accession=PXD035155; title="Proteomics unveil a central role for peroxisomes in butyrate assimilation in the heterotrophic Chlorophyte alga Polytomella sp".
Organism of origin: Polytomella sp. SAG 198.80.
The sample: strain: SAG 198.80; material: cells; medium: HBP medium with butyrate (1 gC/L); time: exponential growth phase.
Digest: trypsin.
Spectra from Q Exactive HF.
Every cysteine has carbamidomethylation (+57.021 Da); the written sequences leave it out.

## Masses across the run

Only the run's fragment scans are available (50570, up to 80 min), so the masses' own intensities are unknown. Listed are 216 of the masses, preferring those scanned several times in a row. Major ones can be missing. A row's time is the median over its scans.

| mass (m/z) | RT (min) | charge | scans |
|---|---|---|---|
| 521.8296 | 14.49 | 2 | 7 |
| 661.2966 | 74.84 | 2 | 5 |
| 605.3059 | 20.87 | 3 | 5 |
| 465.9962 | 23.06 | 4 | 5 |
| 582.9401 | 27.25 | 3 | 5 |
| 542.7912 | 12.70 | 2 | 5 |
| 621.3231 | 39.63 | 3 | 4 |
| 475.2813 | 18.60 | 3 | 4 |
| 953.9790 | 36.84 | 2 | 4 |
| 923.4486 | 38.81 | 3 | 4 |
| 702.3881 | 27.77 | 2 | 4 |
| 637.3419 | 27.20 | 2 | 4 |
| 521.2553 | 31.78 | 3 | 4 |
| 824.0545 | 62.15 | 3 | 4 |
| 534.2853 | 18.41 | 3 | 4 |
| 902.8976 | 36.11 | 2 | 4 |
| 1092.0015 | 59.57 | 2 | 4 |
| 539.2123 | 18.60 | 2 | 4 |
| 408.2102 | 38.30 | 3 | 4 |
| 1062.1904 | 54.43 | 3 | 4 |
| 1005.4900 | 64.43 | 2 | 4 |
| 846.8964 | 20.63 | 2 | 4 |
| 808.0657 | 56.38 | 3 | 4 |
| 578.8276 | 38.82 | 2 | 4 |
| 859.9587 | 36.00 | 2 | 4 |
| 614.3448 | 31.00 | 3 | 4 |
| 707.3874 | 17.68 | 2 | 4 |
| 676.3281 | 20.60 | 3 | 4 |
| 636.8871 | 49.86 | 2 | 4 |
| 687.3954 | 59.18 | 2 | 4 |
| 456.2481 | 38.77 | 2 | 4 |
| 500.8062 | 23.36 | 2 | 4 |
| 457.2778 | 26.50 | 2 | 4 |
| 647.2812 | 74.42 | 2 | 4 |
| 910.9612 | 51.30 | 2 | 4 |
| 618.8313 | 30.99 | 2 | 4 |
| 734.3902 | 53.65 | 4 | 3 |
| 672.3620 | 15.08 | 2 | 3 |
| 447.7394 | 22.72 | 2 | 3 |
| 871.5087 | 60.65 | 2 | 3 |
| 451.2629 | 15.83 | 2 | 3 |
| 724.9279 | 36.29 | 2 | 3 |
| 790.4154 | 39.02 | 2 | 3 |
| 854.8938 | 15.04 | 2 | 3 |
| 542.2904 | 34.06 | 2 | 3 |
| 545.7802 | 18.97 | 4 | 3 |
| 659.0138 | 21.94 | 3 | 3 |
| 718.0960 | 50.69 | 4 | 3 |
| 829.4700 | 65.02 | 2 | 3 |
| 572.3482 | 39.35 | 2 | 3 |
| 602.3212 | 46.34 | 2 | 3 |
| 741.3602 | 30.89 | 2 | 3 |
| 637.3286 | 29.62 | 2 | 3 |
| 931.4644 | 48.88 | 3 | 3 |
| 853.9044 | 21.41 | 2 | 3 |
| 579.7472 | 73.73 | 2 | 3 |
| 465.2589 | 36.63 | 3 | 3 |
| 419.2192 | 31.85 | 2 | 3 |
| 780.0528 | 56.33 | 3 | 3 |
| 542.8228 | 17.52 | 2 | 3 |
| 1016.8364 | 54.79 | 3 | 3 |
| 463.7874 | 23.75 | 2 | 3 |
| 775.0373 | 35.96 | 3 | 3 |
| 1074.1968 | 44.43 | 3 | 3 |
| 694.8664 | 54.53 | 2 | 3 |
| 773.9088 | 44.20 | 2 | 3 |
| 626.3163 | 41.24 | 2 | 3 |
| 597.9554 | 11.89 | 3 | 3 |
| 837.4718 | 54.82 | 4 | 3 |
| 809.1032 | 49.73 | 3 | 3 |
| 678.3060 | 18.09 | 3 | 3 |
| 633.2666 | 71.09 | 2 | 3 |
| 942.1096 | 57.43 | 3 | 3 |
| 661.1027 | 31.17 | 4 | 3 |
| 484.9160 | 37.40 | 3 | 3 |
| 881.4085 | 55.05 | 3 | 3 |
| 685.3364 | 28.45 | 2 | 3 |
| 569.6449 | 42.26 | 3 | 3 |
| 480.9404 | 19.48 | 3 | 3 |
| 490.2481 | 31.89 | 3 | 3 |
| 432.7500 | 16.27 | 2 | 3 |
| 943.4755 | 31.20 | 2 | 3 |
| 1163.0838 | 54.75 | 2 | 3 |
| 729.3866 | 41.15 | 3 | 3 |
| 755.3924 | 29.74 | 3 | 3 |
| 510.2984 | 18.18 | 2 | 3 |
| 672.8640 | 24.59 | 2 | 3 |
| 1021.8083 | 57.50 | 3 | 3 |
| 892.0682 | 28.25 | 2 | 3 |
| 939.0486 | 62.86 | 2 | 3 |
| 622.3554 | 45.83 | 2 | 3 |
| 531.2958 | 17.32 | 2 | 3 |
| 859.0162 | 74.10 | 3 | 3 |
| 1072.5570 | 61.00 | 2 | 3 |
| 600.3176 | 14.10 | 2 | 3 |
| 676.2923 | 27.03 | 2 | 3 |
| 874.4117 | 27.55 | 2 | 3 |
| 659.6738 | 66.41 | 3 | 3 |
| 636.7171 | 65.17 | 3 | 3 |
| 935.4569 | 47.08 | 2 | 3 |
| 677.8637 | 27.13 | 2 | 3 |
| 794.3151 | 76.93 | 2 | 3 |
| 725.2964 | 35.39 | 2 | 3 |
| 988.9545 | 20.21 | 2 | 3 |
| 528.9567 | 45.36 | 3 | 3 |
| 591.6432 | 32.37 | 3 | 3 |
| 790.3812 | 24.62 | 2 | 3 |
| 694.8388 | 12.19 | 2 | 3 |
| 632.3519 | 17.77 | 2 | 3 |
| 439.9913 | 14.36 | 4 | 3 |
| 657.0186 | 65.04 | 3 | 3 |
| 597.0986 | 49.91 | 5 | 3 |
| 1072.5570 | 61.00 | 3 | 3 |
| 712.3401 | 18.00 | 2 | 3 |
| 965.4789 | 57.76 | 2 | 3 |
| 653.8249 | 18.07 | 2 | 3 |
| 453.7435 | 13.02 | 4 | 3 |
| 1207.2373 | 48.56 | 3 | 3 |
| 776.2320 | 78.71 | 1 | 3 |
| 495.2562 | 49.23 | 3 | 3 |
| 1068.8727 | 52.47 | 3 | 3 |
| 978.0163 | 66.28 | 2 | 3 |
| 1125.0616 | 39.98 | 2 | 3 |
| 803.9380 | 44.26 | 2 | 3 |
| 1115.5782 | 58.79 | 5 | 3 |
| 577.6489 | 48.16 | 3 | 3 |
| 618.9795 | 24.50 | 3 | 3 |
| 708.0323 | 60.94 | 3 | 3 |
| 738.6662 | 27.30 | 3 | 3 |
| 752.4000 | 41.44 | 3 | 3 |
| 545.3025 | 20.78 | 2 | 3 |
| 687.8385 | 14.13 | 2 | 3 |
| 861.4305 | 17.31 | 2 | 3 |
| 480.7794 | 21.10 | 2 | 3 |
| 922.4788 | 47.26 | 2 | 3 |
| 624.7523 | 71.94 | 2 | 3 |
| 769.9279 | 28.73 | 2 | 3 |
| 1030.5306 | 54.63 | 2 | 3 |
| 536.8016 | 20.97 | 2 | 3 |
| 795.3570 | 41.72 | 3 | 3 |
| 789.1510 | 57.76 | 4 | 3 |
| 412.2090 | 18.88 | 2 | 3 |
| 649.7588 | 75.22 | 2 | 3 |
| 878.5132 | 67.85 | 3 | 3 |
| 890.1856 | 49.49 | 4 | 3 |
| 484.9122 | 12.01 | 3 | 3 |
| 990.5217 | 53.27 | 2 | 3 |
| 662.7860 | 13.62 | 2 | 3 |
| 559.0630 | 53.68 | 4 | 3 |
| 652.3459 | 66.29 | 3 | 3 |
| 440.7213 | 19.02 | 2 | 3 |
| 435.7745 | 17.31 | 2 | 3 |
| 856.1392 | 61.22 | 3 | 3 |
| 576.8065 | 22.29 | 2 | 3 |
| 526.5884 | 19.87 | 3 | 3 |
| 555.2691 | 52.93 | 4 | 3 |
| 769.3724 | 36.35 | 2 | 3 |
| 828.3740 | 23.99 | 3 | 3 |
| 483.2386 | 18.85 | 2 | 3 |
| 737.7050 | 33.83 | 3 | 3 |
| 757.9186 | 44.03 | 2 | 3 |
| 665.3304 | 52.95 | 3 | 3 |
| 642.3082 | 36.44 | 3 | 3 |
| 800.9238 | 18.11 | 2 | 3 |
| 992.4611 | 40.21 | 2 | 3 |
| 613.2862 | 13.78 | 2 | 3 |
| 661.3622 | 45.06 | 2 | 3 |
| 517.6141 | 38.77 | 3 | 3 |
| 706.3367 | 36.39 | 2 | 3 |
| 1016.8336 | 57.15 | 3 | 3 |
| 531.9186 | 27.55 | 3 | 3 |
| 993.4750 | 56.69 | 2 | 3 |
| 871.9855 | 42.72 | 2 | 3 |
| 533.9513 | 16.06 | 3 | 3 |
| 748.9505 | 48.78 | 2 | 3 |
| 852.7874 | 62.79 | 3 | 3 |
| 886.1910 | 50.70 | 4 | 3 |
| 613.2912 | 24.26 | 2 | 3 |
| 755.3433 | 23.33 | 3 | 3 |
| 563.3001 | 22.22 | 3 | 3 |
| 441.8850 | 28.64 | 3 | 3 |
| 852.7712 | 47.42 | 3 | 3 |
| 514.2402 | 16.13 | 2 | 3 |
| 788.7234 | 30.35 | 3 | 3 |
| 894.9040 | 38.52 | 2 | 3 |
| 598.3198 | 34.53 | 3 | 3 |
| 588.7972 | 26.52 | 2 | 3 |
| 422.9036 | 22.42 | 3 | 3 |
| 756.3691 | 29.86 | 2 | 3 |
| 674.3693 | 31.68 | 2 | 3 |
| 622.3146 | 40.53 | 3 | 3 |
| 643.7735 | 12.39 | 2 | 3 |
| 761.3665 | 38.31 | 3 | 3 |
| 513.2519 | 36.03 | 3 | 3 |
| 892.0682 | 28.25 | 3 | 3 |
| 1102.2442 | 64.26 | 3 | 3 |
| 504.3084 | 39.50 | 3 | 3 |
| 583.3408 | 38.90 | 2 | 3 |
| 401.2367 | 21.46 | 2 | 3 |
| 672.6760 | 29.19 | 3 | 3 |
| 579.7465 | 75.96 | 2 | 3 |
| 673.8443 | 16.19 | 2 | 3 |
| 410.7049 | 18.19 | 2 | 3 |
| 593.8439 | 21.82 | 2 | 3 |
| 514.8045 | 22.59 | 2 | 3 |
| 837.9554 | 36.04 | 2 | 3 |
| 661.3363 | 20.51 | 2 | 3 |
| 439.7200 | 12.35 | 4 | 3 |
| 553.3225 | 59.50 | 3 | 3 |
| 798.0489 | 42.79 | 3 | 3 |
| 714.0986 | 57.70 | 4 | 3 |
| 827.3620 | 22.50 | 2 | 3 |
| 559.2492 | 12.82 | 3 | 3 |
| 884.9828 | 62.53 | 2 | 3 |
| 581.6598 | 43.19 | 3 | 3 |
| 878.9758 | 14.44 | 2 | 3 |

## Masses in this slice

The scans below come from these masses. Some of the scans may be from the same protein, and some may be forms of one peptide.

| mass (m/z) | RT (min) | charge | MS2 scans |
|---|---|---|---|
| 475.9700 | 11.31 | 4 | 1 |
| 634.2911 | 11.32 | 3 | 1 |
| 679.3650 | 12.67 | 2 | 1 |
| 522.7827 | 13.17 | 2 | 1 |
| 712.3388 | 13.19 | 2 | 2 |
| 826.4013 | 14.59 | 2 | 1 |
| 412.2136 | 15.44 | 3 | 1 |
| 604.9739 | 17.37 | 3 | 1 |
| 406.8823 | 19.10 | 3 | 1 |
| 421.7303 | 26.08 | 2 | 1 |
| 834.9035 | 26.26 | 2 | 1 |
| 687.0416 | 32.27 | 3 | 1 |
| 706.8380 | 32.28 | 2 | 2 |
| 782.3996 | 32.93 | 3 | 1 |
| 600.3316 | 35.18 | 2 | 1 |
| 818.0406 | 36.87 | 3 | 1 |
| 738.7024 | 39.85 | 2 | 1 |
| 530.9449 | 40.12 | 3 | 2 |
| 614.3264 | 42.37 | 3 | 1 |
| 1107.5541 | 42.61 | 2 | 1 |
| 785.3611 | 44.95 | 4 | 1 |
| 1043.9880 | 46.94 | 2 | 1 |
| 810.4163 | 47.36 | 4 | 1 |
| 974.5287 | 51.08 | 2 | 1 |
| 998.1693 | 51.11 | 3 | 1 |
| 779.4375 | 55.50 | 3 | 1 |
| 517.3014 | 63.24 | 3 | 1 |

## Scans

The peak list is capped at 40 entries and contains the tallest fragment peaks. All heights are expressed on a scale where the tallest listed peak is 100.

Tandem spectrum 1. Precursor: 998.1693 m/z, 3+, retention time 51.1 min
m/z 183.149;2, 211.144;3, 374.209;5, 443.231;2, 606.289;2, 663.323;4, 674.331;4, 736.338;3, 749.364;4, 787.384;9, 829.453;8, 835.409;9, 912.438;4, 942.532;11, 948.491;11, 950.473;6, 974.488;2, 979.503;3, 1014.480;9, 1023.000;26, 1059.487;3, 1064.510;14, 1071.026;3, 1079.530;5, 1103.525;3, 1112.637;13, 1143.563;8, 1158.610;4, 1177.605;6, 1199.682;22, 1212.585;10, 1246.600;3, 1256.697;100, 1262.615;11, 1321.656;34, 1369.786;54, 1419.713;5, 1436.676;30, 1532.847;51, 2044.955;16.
Shortlist:
1. VVSPWHEIPLFNHDGSLNYICEIPR: 99%
Interpreted peaks: 1321.656 y11, 1436.676 y12, 1023.000 y17++, 2044.955 y17, 1064.510 y8, 948.491 b8, 1212.585 y20++, 787.384 y13++, 835.409 b7, 1014.480 y17-NH3++, 1177.605 y9, 950.473 y7, 1079.530 y18++, 663.323 internal PWHEI, 674.331 y5, 1158.610 b10, 1103.525 b19++, 1071.026 y18-NH3++, 974.488 y16++
Probable second peptide in the scan: SYPIYIGSGLLNQGELIR/2 at m/z 997.04, with 829.453 y7, 942.532 y8, 1112.637 y10, 1256.697 y12, 1532.847 y14

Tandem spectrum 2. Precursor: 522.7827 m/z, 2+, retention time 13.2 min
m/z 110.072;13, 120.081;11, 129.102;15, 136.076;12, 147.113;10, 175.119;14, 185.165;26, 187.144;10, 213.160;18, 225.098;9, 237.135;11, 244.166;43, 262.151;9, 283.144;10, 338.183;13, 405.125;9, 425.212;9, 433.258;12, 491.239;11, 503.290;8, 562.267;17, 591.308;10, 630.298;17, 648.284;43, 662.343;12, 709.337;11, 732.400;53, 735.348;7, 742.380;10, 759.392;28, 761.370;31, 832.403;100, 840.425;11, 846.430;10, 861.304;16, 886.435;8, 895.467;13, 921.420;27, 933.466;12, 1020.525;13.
Shortlist:
1. VIAISSDDPK: 99%
Interpreted peaks: 832.403 y8, 648.284 y6, 244.166 y2, 761.370 y7, 185.165 a2, 213.160 b2, 129.102 y1-H2O, 147.113 y1, 405.125 internal SSDD

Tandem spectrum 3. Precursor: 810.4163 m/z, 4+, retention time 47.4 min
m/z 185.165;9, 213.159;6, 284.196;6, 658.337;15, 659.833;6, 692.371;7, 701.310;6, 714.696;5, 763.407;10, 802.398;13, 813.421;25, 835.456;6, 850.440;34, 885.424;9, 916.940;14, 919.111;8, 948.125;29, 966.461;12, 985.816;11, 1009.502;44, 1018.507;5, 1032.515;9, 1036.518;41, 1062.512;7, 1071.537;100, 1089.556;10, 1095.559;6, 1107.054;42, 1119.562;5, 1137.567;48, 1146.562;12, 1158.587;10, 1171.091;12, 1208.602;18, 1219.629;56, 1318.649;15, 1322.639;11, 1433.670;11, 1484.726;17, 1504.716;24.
Shortlist:
1. VIAISSDDPKAPLVNDVADVEREFPGELDK: 99%
Interpreted peaks: 1071.537 y19++, 1219.629 y22++, 1009.502 y28+++, 1107.054 y20++, 948.125 y26+++, 813.421 y22+++, 1504.716 y13, 1208.602 b23-H2O++, 1318.649 y11, 658.337 y6, 916.940 y16++, 802.398 y14++, 1171.091 y21++, 966.461 y17++, 1433.670 y12, 985.816 y27+++, 185.165 a2, 919.111 y25+++, 213.159 b2, 659.833 y11++, 284.196 b3, 714.696 y19+++
Probable second peptide in the scan: GLENATWSAAFDAIR/2 at m/z 811.40, with 692.371 y6, 763.407 y7, 850.440 y8, 1036.518 y9, 1137.567 y10, 1322.639 y12

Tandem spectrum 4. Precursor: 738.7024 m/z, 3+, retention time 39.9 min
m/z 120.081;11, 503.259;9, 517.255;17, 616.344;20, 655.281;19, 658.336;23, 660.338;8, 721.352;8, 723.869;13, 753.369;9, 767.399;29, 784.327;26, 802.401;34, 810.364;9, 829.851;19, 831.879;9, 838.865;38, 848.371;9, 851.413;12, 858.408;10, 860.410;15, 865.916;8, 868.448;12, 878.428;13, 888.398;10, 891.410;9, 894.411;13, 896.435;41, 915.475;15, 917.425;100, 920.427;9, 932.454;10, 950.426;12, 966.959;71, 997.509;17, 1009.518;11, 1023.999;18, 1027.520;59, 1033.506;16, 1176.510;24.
Shortlist:
1. APLVN[Deamidated]DVADVEREFPGELDK: 70%
Interpreted peaks: 917.425 y16++, 966.959 y17++, 896.435 b9, 802.401 y14++, 658.336 y6, 878.428 b9-H2O, 851.413 y15-NH3++, 120.081 F immonium, 920.427 b17++

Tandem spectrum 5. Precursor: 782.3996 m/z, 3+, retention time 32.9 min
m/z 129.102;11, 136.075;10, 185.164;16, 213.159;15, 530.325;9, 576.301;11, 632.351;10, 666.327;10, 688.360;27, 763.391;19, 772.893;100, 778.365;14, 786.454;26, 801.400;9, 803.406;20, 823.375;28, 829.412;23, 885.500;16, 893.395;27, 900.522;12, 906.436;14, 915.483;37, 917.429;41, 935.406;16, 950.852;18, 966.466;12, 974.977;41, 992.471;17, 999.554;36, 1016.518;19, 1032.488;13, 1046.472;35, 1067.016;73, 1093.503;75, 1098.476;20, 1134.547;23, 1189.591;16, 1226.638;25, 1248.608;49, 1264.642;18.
Shortlist:
1. VIAISSDDPKAPLVNDVADVER with a sodium ion in place of a proton (+21.982 Da) (unlocalised): 40%
Interpreted peaks: 1067.016 y20++, 917.429 y8, 974.977 y18++, 823.375 b8, 688.360 y6, 1226.638 y11, 829.412 b16++, 763.391 b15-NH3++, 1016.518 y9, 185.164 a2, 213.159 b2, 966.466 y18-NH3++

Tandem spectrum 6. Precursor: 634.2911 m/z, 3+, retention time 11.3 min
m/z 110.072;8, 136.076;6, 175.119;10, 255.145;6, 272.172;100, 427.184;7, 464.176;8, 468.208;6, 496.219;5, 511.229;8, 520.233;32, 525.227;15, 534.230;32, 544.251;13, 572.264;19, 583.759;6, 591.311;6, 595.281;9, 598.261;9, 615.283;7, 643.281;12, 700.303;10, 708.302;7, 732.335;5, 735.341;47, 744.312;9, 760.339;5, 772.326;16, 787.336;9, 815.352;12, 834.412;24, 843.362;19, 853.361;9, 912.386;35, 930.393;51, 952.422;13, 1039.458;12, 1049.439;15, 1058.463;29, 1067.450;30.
Shortlist:
1. VDYGHAEASHVYGQDPR: 99%
Interpreted peaks: 272.172 y2, 930.393 b9, 735.341 y6, 912.386 b9-H2O, 534.230 b10++, 1067.450 b10, 834.412 y7, 843.362 b8, 772.326 b7, 525.227 b10-H2O++, 1049.439 b10-H2O, 643.281 b6, 1039.458 a10, 815.352 b15++, 175.119 y1, 464.176 internal YGQD, 110.072 H immonium, 615.283 a6, 583.759 b11++, 136.076 Y immonium, 255.145 y2-NH3

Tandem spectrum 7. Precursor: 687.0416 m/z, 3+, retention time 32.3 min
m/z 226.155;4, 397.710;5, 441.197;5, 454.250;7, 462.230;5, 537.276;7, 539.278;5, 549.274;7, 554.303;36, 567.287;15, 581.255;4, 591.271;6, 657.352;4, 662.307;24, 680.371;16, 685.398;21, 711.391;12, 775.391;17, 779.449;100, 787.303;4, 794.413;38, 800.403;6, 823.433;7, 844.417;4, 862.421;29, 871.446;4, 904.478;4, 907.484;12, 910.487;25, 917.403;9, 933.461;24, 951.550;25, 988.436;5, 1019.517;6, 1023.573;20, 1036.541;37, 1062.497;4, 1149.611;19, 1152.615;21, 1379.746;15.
Shortlist:
1. HGATSIINLELMPKPPANR: 90%
Interpreted peaks: 779.449 y7, 794.413 b8, 1036.541 b10, 554.303 y5, 910.487 y8, 1152.615 y10, 1023.573 y9, 680.371 b7, 1379.746 y12, 567.287 b6, 537.276 y5-NH3, 549.274 b6-H2O, 454.250 b9++, 1019.517 b10-NH3, 397.710 b8++, 226.155 internal PK

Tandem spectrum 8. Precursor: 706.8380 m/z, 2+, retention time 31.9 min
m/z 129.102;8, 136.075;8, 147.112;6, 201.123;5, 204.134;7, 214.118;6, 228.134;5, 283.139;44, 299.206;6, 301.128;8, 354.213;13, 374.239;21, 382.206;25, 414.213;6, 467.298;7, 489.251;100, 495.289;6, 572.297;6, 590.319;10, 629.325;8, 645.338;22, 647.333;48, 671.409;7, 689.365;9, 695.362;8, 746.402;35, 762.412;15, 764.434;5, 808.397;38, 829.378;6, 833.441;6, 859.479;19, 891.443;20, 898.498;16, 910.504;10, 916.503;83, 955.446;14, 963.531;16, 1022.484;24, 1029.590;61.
Shortlist:
1. VGGLMM[Oxidation]YGVPNMK: 95%
Interpreted peaks: 489.251 y4, 808.397 y7, 1022.484 y9-CH4SO, 645.338 y6, 891.443 y8-CH4SO, 955.446 y8, 136.075 Y immonium, 129.102 a2, 214.118 b3, 147.112 y1, 228.134 internal GGL

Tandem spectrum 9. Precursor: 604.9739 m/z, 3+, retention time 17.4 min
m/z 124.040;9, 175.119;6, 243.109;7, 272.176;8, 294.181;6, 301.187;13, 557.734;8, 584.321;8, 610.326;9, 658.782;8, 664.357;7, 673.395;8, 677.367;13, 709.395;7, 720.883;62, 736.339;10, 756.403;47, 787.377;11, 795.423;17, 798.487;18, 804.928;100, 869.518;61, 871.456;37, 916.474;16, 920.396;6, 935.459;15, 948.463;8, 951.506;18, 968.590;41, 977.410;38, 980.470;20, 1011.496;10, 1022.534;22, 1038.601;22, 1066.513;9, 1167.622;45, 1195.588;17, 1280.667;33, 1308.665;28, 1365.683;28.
Shortlist:
1. GM[Oxidation]PASWEANRPSVIGPK: 90%
Interpreted peaks: 804.928 y15++, 720.883 y13++, 756.403 y14++, 1038.601 y10, 677.367 y12++, 301.187 y3, 584.321 y11++

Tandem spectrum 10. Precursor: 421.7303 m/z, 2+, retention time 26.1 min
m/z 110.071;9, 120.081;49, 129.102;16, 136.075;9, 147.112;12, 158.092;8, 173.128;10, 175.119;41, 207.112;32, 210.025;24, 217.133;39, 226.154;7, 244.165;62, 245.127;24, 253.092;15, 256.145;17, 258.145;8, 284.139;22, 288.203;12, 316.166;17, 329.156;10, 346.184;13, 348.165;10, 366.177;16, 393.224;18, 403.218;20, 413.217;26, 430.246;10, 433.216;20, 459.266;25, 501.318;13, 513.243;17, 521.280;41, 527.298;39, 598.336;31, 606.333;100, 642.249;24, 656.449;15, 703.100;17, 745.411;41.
Shortlist:
1. PFAPWPK: 99%
Interpreted peaks: 244.165 y2, 120.081 F immonium, 745.411 y6, 527.298 y4, 217.133 a2, 598.336 y5, 413.217 b4, 245.127 b2, 316.166 b3, 129.102 y1-H2O, 147.112 y1, 430.246 y3, 226.154 y2-H2O

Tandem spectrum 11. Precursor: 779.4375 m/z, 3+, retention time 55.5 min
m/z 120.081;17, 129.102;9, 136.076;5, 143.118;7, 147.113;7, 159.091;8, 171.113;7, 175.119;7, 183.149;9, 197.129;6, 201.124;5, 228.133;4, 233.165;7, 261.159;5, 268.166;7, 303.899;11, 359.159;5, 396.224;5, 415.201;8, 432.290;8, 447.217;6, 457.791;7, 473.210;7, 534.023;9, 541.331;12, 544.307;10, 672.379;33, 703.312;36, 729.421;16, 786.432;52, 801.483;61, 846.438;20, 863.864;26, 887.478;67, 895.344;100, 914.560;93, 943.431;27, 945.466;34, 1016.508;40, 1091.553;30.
Shortlist:
1. FLKAELVLLAM[Oxidation]GFTGPEATLAK: 90%
Interpreted peaks: 914.560 b8, 887.478 y9, 801.483 b7, 786.432 y8, 1091.553 y11, 120.081 F immonium, 729.421 y7, 541.331 b10-NH3++, 129.102 y1-H2O, 432.290 y4, 457.791 b8++, 233.165 a2, 147.113 y1, 261.159 b2, 201.124 y2-NH3

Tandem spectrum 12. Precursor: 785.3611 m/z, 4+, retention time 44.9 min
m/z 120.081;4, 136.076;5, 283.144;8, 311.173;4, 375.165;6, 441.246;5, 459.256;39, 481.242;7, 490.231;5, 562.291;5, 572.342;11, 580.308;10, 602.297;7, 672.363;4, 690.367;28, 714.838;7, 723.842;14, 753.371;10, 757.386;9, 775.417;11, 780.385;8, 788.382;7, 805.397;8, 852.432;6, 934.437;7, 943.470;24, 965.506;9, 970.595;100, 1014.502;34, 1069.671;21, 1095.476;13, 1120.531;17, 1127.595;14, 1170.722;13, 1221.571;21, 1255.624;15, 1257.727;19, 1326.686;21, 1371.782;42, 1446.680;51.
Shortlist:
1. FYPYNINWNYGM[Oxidation]LPQTWEDPAHTHK: 90%
Interpreted peaks: 1446.680 y12, 690.367 y6, 1221.571 y10, 1120.531 y9, 723.842 y12++, 780.385 y13++, 805.397 y7, 283.144 a2, 714.838 y12-H2O++, 602.297 internal PYNIN, 934.437 y8, 375.165 internal PYN, 136.076 Y immonium, 120.081 F immonium, 672.363 y6-H2O

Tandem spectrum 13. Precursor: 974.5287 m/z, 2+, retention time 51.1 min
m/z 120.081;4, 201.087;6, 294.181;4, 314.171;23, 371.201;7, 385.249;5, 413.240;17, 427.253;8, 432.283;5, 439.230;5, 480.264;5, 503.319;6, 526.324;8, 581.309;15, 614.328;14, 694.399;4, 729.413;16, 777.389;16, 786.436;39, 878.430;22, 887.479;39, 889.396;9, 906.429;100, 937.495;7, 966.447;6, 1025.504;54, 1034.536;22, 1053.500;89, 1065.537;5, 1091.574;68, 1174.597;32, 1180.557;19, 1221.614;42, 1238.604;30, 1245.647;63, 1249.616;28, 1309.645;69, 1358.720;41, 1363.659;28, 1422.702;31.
Against scan 11, the neutral mass is about 388.25 Da lighter. Recurring here: scan 11's y4, y7, y8, y9 and y11. Shifted by that mass: scan 11's b7 to 413.240 (b4 here), b8 to 526.324 (b5 here).
Shortlist:
1. AELVLLAM[Oxidation]GFTGPEATLAK: 99%
Interpreted peaks: 1309.645 y13, 1091.574 y11, 1245.647 y13-CH4SO, 786.436 y8, 887.479 y9, 1238.604 y12, 314.171 b3, 413.240 b4, 729.413 y7, 526.324 b5, 503.319 y5, 201.087 b2, 432.283 y4, 120.081 F immonium

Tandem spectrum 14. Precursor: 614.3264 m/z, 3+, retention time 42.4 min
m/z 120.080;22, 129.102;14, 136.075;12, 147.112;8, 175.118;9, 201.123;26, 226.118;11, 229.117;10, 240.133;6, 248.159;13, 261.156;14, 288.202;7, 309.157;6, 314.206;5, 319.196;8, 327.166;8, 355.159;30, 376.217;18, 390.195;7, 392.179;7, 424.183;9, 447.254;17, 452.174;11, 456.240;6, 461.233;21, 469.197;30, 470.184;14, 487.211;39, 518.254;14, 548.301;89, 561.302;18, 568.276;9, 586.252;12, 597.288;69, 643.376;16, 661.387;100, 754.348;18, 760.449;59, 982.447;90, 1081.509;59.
Shortlist:
1. DIYEKFDAVVLTAGATK: 99%
Interpreted peaks: 661.387 y7, 982.447 b8, 548.301 y6, 1081.509 b9, 760.449 y8, 201.123 a2, 120.080 F immonium, 376.217 y4, 447.254 y5, 643.376 y7-H2O, 129.102 y1-H2O, 248.159 y2, 136.075 Y immonium, 229.117 b2, 568.276 internal YEKF, 147.112 y1, 319.196 y3, 392.179 b3, 314.206 internal VLT

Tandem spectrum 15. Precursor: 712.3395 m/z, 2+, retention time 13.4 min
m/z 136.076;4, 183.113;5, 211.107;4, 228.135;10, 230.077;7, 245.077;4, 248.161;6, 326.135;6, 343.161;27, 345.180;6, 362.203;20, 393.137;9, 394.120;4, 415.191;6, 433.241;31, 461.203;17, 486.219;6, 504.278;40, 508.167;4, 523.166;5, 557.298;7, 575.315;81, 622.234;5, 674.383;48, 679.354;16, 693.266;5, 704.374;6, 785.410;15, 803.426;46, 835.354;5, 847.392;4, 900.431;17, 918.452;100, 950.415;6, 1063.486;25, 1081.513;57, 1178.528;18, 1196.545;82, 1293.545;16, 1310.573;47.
Shortlist:
1. INDYDEVAAANTK: 99%
Interpreted peaks: 918.452 y9, 1196.545 y11, 575.315 y6, 1081.513 y10, 674.383 y7, 803.426 y8, 504.278 y5, 433.241 y4, 343.161 b3, 362.203 y3, 1178.528 y11-H2O, 785.410 y8-H2O, 228.135 b2, 230.077 internal ND, 326.135 b3-NH3, 345.180 y3-NH3, 248.161 y2, 523.166 internal DYDE, 211.107 b2-NH3, 245.077 internal DE, 136.076 Y immonium, 508.167 internal NDYD

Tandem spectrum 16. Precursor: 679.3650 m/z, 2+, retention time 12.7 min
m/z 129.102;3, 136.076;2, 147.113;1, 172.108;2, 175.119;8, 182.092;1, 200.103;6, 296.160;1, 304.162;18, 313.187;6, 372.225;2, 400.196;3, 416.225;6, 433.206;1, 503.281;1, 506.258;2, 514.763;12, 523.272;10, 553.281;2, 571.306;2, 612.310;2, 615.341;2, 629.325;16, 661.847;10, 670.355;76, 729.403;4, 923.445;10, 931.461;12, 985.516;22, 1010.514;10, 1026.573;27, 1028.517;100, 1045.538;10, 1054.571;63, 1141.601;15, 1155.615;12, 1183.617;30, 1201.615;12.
Shortlist:
1. QALPYRPVEER: 99%
Interpreted peaks: 1028.517 y8-NH3, 670.355 prec-H2O++, 1054.571 b9, 1183.617 b10, 1026.573 a9, 304.162 y2, 629.325 y5, 1141.601 y9-NH3, 1155.615 a10, 514.763 y8-NH3++, 931.461 y7-NH3, 523.272 y8++, 1045.538 y8, 175.119 y1, 200.103 b2, 313.187 b3, 729.403 b6, 571.306 y9-NH3++, 136.076 Y immonium, 615.341 y10++, 172.108 a2, 182.092 b2-H2O, 433.206 y3, 296.160 b3-NH3

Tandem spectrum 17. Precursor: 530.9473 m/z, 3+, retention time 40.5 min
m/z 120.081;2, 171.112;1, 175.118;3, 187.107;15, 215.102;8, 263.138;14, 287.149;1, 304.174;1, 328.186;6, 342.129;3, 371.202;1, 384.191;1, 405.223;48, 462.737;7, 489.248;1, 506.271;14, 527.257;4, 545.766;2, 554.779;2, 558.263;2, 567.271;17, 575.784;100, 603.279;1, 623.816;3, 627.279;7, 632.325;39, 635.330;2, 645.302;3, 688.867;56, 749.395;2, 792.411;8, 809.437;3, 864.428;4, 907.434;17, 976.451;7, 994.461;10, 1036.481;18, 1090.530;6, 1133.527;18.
Shortlist:
1. DVLLPEDFRPSFR: 99%
Interpreted peaks: 575.784 y9++, 688.867 y11++, 405.223 y6++, 632.325 y10++, 1036.481 y8-NH3, 1133.527 y9-NH3, 907.434 y7-NH3, 567.271 y9-NH3++, 187.107 a2, 506.271 y4, 215.102 b2, 792.411 y6-NH3, 462.737 y7++, 328.186 b3, 527.257 y8++, 175.118 y1, 623.816 y10-NH3++, 809.437 y6, 645.302 internal PEDFR, 342.129 internal PED, 120.081 F immonium, 635.330 b11++, 489.248 y4-NH3, 304.174 y2-H2O

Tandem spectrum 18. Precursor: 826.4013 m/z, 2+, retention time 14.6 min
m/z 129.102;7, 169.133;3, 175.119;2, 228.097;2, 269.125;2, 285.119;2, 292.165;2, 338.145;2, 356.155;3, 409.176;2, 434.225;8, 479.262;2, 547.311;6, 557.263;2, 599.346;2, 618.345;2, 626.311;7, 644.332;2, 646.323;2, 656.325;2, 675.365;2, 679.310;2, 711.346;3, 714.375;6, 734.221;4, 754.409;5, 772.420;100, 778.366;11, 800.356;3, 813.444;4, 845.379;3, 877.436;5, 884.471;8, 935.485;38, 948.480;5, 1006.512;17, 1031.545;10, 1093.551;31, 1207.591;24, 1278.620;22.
Shortlist:
1. GASSAANSAYPGALSAEK: 99%
Interpreted peaks: 772.420 y8, 935.485 y9, 1093.551 y11, 1207.591 y12, 1278.620 y13, 1006.512 y10, 434.225 y4, 129.102 y1-H2O, 547.311 y5, 754.409 y8-H2O, 356.155 b5-H2O, 618.345 y6, 285.119 b4-H2O, 675.365 y7

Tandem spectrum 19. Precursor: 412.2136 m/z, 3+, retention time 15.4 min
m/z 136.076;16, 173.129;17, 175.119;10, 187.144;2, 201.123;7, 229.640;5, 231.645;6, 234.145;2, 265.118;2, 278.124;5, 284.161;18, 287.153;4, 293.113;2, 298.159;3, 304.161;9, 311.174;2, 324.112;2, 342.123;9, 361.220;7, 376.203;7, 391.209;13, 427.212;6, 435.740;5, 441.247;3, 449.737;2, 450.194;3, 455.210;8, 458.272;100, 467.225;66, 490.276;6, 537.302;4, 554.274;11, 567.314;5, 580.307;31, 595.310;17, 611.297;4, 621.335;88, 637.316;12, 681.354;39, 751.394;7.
Shortlist:
1. M[Oxidation]GHLVTLYER: 99%
Interpreted peaks: 467.225 y3, 681.354 y5, 580.307 y4, 136.076 Y immonium, 391.209 b4-CH4SO, 637.316 b6-H2O, 554.274 b5, 175.119 y1, 342.123 b3, 304.161 y2, 455.210 b4, 427.212 a4, 490.276 b5-CH4SO, 278.124 b3-CH4SO, 450.194 y3-NH3, 324.112 b3-H2O

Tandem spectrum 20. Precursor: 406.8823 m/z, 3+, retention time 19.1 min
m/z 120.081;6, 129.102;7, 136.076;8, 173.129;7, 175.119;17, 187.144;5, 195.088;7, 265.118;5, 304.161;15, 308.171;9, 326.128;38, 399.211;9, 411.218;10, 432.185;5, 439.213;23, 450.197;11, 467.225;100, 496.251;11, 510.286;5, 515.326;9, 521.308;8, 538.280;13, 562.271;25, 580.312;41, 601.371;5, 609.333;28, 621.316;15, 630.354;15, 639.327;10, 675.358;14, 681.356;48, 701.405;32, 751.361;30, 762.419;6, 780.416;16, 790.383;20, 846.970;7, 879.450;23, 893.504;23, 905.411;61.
Relative to scan 19, the neutral mass is about 15.99 Da lighter. Shared peaks include that scan's y1, y2, y3, y4 and y5. Moved by the same mass: that scan's b3 to 326.128, b4 to 439.213, b5 to 538.280.
Shortlist:
1. MGHLVTLYER: 99%
Interpreted peaks: 467.225 y3, 681.356 y5, 580.312 y4, 326.128 b3, 893.504 y7, 439.213 b4, 175.119 y1, 304.161 y2, 621.316 b6-H2O, 538.280 b5, 450.197 y3-NH3, 639.327 b6, 411.218 a4, 308.171 internal GHL, 136.076 Y immonium, 195.088 internal GH, 762.419 y6-H2O, 510.286 a5

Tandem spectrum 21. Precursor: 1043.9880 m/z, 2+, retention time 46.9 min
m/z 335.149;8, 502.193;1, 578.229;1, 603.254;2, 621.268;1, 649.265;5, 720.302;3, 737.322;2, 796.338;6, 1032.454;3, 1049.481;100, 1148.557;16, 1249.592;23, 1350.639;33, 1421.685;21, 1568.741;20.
Shortlist:
1. ANFGEFATTVPGVFAAGDCR: 99%
Interpreted peaks: 1049.481 y10, 1350.639 y13, 1249.592 y12, 1421.685 y14, 1568.741 y15, 1148.557 y11, 335.149 y2, 796.338 y7, 649.265 y6, 1032.454 y10-NH3, 720.302 b7-NH3, 737.322 b7, 502.193 b5-NH3, 578.229 y5

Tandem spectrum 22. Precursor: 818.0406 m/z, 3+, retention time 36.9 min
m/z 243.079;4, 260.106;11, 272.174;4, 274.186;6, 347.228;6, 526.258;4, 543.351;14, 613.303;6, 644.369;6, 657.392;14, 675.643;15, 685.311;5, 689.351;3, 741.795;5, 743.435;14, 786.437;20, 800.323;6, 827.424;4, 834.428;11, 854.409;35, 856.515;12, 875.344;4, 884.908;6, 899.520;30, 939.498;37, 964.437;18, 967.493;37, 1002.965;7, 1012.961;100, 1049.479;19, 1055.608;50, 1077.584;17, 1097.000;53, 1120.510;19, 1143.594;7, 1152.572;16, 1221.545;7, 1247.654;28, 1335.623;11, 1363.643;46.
Shortlist:
1. VCPAPCEGACCLGVIENPVSIK and a sodium ion in place of a proton (+21.982 Da), position not fixed by the fragments: 40%
Interpreted peaks: 1012.961 y18++, 1097.000 y20++, 1055.608 y10, 899.520 y8, 786.437 y7, 964.437 y17++, 657.392 y6, 543.351 y5, 260.106 b2, 347.228 y3, 272.174 y5++

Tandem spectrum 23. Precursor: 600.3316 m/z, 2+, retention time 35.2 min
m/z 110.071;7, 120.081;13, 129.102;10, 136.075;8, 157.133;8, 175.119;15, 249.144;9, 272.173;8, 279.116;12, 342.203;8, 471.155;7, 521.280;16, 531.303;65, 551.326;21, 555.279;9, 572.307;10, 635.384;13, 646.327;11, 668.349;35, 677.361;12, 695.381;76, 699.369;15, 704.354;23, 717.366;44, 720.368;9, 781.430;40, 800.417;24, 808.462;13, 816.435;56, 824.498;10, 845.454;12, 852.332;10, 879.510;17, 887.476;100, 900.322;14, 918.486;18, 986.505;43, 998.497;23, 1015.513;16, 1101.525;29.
Shortlist:
1. ALQAVADWGLR: 99%
Interpreted peaks: 887.476 y8, 531.303 y4, 816.435 y7, 717.366 y6, 998.497 y9-NH3, 175.119 y1, 646.327 y5, 157.133 a2

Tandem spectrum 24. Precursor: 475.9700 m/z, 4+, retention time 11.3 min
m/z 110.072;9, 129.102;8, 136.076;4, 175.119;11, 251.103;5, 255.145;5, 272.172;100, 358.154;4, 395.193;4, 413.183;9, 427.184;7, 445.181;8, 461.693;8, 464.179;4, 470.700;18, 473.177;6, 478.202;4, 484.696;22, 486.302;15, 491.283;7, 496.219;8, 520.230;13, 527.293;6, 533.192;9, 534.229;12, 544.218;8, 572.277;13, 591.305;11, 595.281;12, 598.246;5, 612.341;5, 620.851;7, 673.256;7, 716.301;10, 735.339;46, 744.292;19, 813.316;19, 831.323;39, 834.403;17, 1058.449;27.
The same neutral mass as scan 6, at another charge and at about the same time. Shared peaks include scan 6's b10++, y1, y2, y6 and y7.
Shortlist:
1. VDYGHAEASHVYGQDPR: 90%
Interpreted peaks: 272.172 y2, 735.339 y6, 834.403 y7, 572.277 y5, 534.229 b10++, 175.119 y1, 110.072 H immonium, 413.183 b8-H2O++, 473.177 internal DYGH, 255.145 y2-NH3, 464.179 internal YGQD, 136.076 Y immonium

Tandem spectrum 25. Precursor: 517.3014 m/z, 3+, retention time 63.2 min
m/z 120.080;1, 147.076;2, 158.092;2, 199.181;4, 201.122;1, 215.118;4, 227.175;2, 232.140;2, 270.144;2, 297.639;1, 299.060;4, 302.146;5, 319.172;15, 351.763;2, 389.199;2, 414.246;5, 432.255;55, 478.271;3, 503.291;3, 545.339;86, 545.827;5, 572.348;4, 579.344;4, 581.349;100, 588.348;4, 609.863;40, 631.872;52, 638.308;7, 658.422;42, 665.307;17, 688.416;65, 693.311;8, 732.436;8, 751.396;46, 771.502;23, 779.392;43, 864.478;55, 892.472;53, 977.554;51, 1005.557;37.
Shortlist:
1. SRHLRNQILDLGK: 50%
Interpreted peaks: 545.339 y5, 432.255 y4, 892.472 b7, 658.422 y6, 1005.557 b8, 503.291 b8++

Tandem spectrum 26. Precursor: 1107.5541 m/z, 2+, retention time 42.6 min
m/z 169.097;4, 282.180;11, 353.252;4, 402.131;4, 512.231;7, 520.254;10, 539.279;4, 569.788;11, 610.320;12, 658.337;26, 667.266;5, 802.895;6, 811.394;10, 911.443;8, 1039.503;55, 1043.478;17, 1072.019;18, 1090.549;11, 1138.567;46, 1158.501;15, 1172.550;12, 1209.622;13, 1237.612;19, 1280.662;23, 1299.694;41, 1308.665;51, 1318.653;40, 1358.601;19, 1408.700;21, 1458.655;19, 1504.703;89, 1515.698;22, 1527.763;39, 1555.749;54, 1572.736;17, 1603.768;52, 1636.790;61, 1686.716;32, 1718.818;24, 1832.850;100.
Shortlist:
1. APLVNDVADVEREFPGELDK with an M+1 precursor: 99%
Interpreted peaks: 1832.850 y16, 1504.703 y13, 1555.749 b14, 1603.768 y14, 1318.653 y11, 1527.763 a14, 658.337 y6, 1718.818 y15, 1408.700 b13, 610.320 b6, 1090.549 y9, 282.180 b3, 911.443 b17-NH3++, 512.231 internal PGELD, 169.097 b2, 539.279 internal PLVND

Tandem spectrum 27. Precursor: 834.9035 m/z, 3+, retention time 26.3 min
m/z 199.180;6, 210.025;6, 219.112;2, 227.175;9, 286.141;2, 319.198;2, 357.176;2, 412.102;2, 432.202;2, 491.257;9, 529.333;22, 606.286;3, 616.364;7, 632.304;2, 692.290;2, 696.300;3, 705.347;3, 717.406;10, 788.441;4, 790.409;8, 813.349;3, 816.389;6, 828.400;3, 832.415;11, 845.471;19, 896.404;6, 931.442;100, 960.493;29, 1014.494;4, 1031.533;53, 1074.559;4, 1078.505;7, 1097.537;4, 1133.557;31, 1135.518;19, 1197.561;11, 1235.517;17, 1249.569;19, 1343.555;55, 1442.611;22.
Shortlist: no peptide assigned

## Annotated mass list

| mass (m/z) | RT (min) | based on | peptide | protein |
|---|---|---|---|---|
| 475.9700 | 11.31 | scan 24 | VDYGHAEASHVYGQDPR | Glutamate synthase (A0A7S0VFS1) |
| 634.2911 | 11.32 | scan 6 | VDYGHAEASHVYGQDPR | Glutamate synthase (A0A7S0VFS1) |
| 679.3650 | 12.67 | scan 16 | QALPYRPVEER | Glutamate synthase (A0A7S0VFS1) |
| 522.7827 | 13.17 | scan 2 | VIAISSDDPK | inorganic diphosphatase (A0A7S0YIG5) |
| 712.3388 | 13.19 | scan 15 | INDYDEVAAANTK | Glutamate synthase (A0A7S0VFS1) |
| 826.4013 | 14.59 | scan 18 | GASSAANSAYPGALSAEK | Uncharacterized protein (A0A7S0YD35) |
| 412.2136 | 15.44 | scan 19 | M[Oxidation]GHLVTLYER | Glutamate synthase (A0A7S0VFS1) |
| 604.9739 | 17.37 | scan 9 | GM[Oxidation]PASWEANRPSVIGPK | Glutamate synthase (A0A7S0VFS1) |
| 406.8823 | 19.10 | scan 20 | MGHLVTLYER | Glutamate synthase (A0A7S0VFS1) |
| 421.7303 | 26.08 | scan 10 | PFAPWPK | Lysosomal Pro-X carboxypeptidase (A0A7S0V7F5) |
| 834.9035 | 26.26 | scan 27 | unlabelled | - |
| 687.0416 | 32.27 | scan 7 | HGATSIINLELMPKPPANR | Glutamate synthase (A0A7S0VFS1) |
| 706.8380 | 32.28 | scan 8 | VGGLMM[Oxidation]YGVPNMK | Glutamate synthase (A0A7S0VFS1) |
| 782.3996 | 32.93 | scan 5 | VIAISSDDPKAPLVNDVADVER with a sodium ion in place of a proton (+21.982 Da); the site is not settled (only a guess) | inorganic diphosphatase (A0A7S0YIG5), if the peptide is right |
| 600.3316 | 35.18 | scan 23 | ALQAVADWGLR | Uncharacterized protein (A0A7S0YD35) |
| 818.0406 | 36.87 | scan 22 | VCPAPCEGACCLGVIENPVSIK, carrying a sodium ion in place of a proton (+21.982 Da) at an undetermined site (only a guess) | Glutamate synthase (A0A7S0VFS1), if the peptide is right |
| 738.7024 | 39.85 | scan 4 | APLVN[Deamidated]DVADVEREFPGELDK (uncertain) | inorganic diphosphatase (A0A7S0YIG5), if the peptide is right |
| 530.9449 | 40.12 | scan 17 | DVLLPEDFRPSFR | Uncharacterized protein (A0A7S0YD35) |
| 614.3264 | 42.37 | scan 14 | DIYEKFDAVVLTAGATK | Glutamate synthase (A0A7S0VFS1) |
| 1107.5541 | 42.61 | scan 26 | APLVNDVADVEREFPGELDK with an M+1 precursor | inorganic diphosphatase (A0A7S0YIG5) |
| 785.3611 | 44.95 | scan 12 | FYPYNINWNYGM[Oxidation]LPQTWEDPAHTHK | inorganic diphosphatase (A0A7S0YIG5) |
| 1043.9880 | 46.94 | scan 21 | ANFGEFATTVPGVFAAGDCR | Glutamate synthase (A0A7S0VFS1) |
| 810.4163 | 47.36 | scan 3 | VIAISSDDPKAPLVNDVADVEREFPGELDK | inorganic diphosphatase (A0A7S0YIG5) |
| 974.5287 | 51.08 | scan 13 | AELVLLAM[Oxidation]GFTGPEATLAK | Glutamate synthase (A0A7S0VFS1) |
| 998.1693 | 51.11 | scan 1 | VVSPWHEIPLFNHDGSLNYICEIPR | inorganic diphosphatase (A0A7S0YIG5) |
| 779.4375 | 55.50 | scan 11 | FLKAELVLLAM[Oxidation]GFTGPEATLAK | Glutamate synthase (A0A7S0VFS1) |
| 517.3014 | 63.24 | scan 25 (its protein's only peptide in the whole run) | SRHLRNQILDLGK (only a guess) | Uncharacterized protein (A0A7S0YTB3), if the peptide is right (rests on one peptide) |

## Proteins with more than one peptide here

- Scans 1, 2, 3, 12 and 26: 5 peptides of inorganic diphosphatase (PPAR00522_LOCUS8667, A0A7S0YIG5, Polytomella parva). These scans cover residues 70-94, 122-146 and 193-222 of its 281 residues. Scans 4 and 5 may belong here too.
- Scans 6, 7, 8, 9, 11, 13, 14, 15, 16, 19, 20, 21 and 24: 11 peptides of Glutamate synthase (PPAR00522_LOCUS19646, A0A7S0VFS1, Polytomella parva). These scans cover residues 14-30, 44-67, 207-216, 220-232, 267-283, 348-366, 381-397, 444-465 and 479-498 of its 538 residues. Scan 22 may belong here too.
- Scans 17, 18 and 23: 3 peptides of Uncharacterized protein (PPAR00522_LOCUS296, A0A7S0YD35, Polytomella parva). These scans cover residues 180-192, 229-246 and 432-442 of its 487 residues.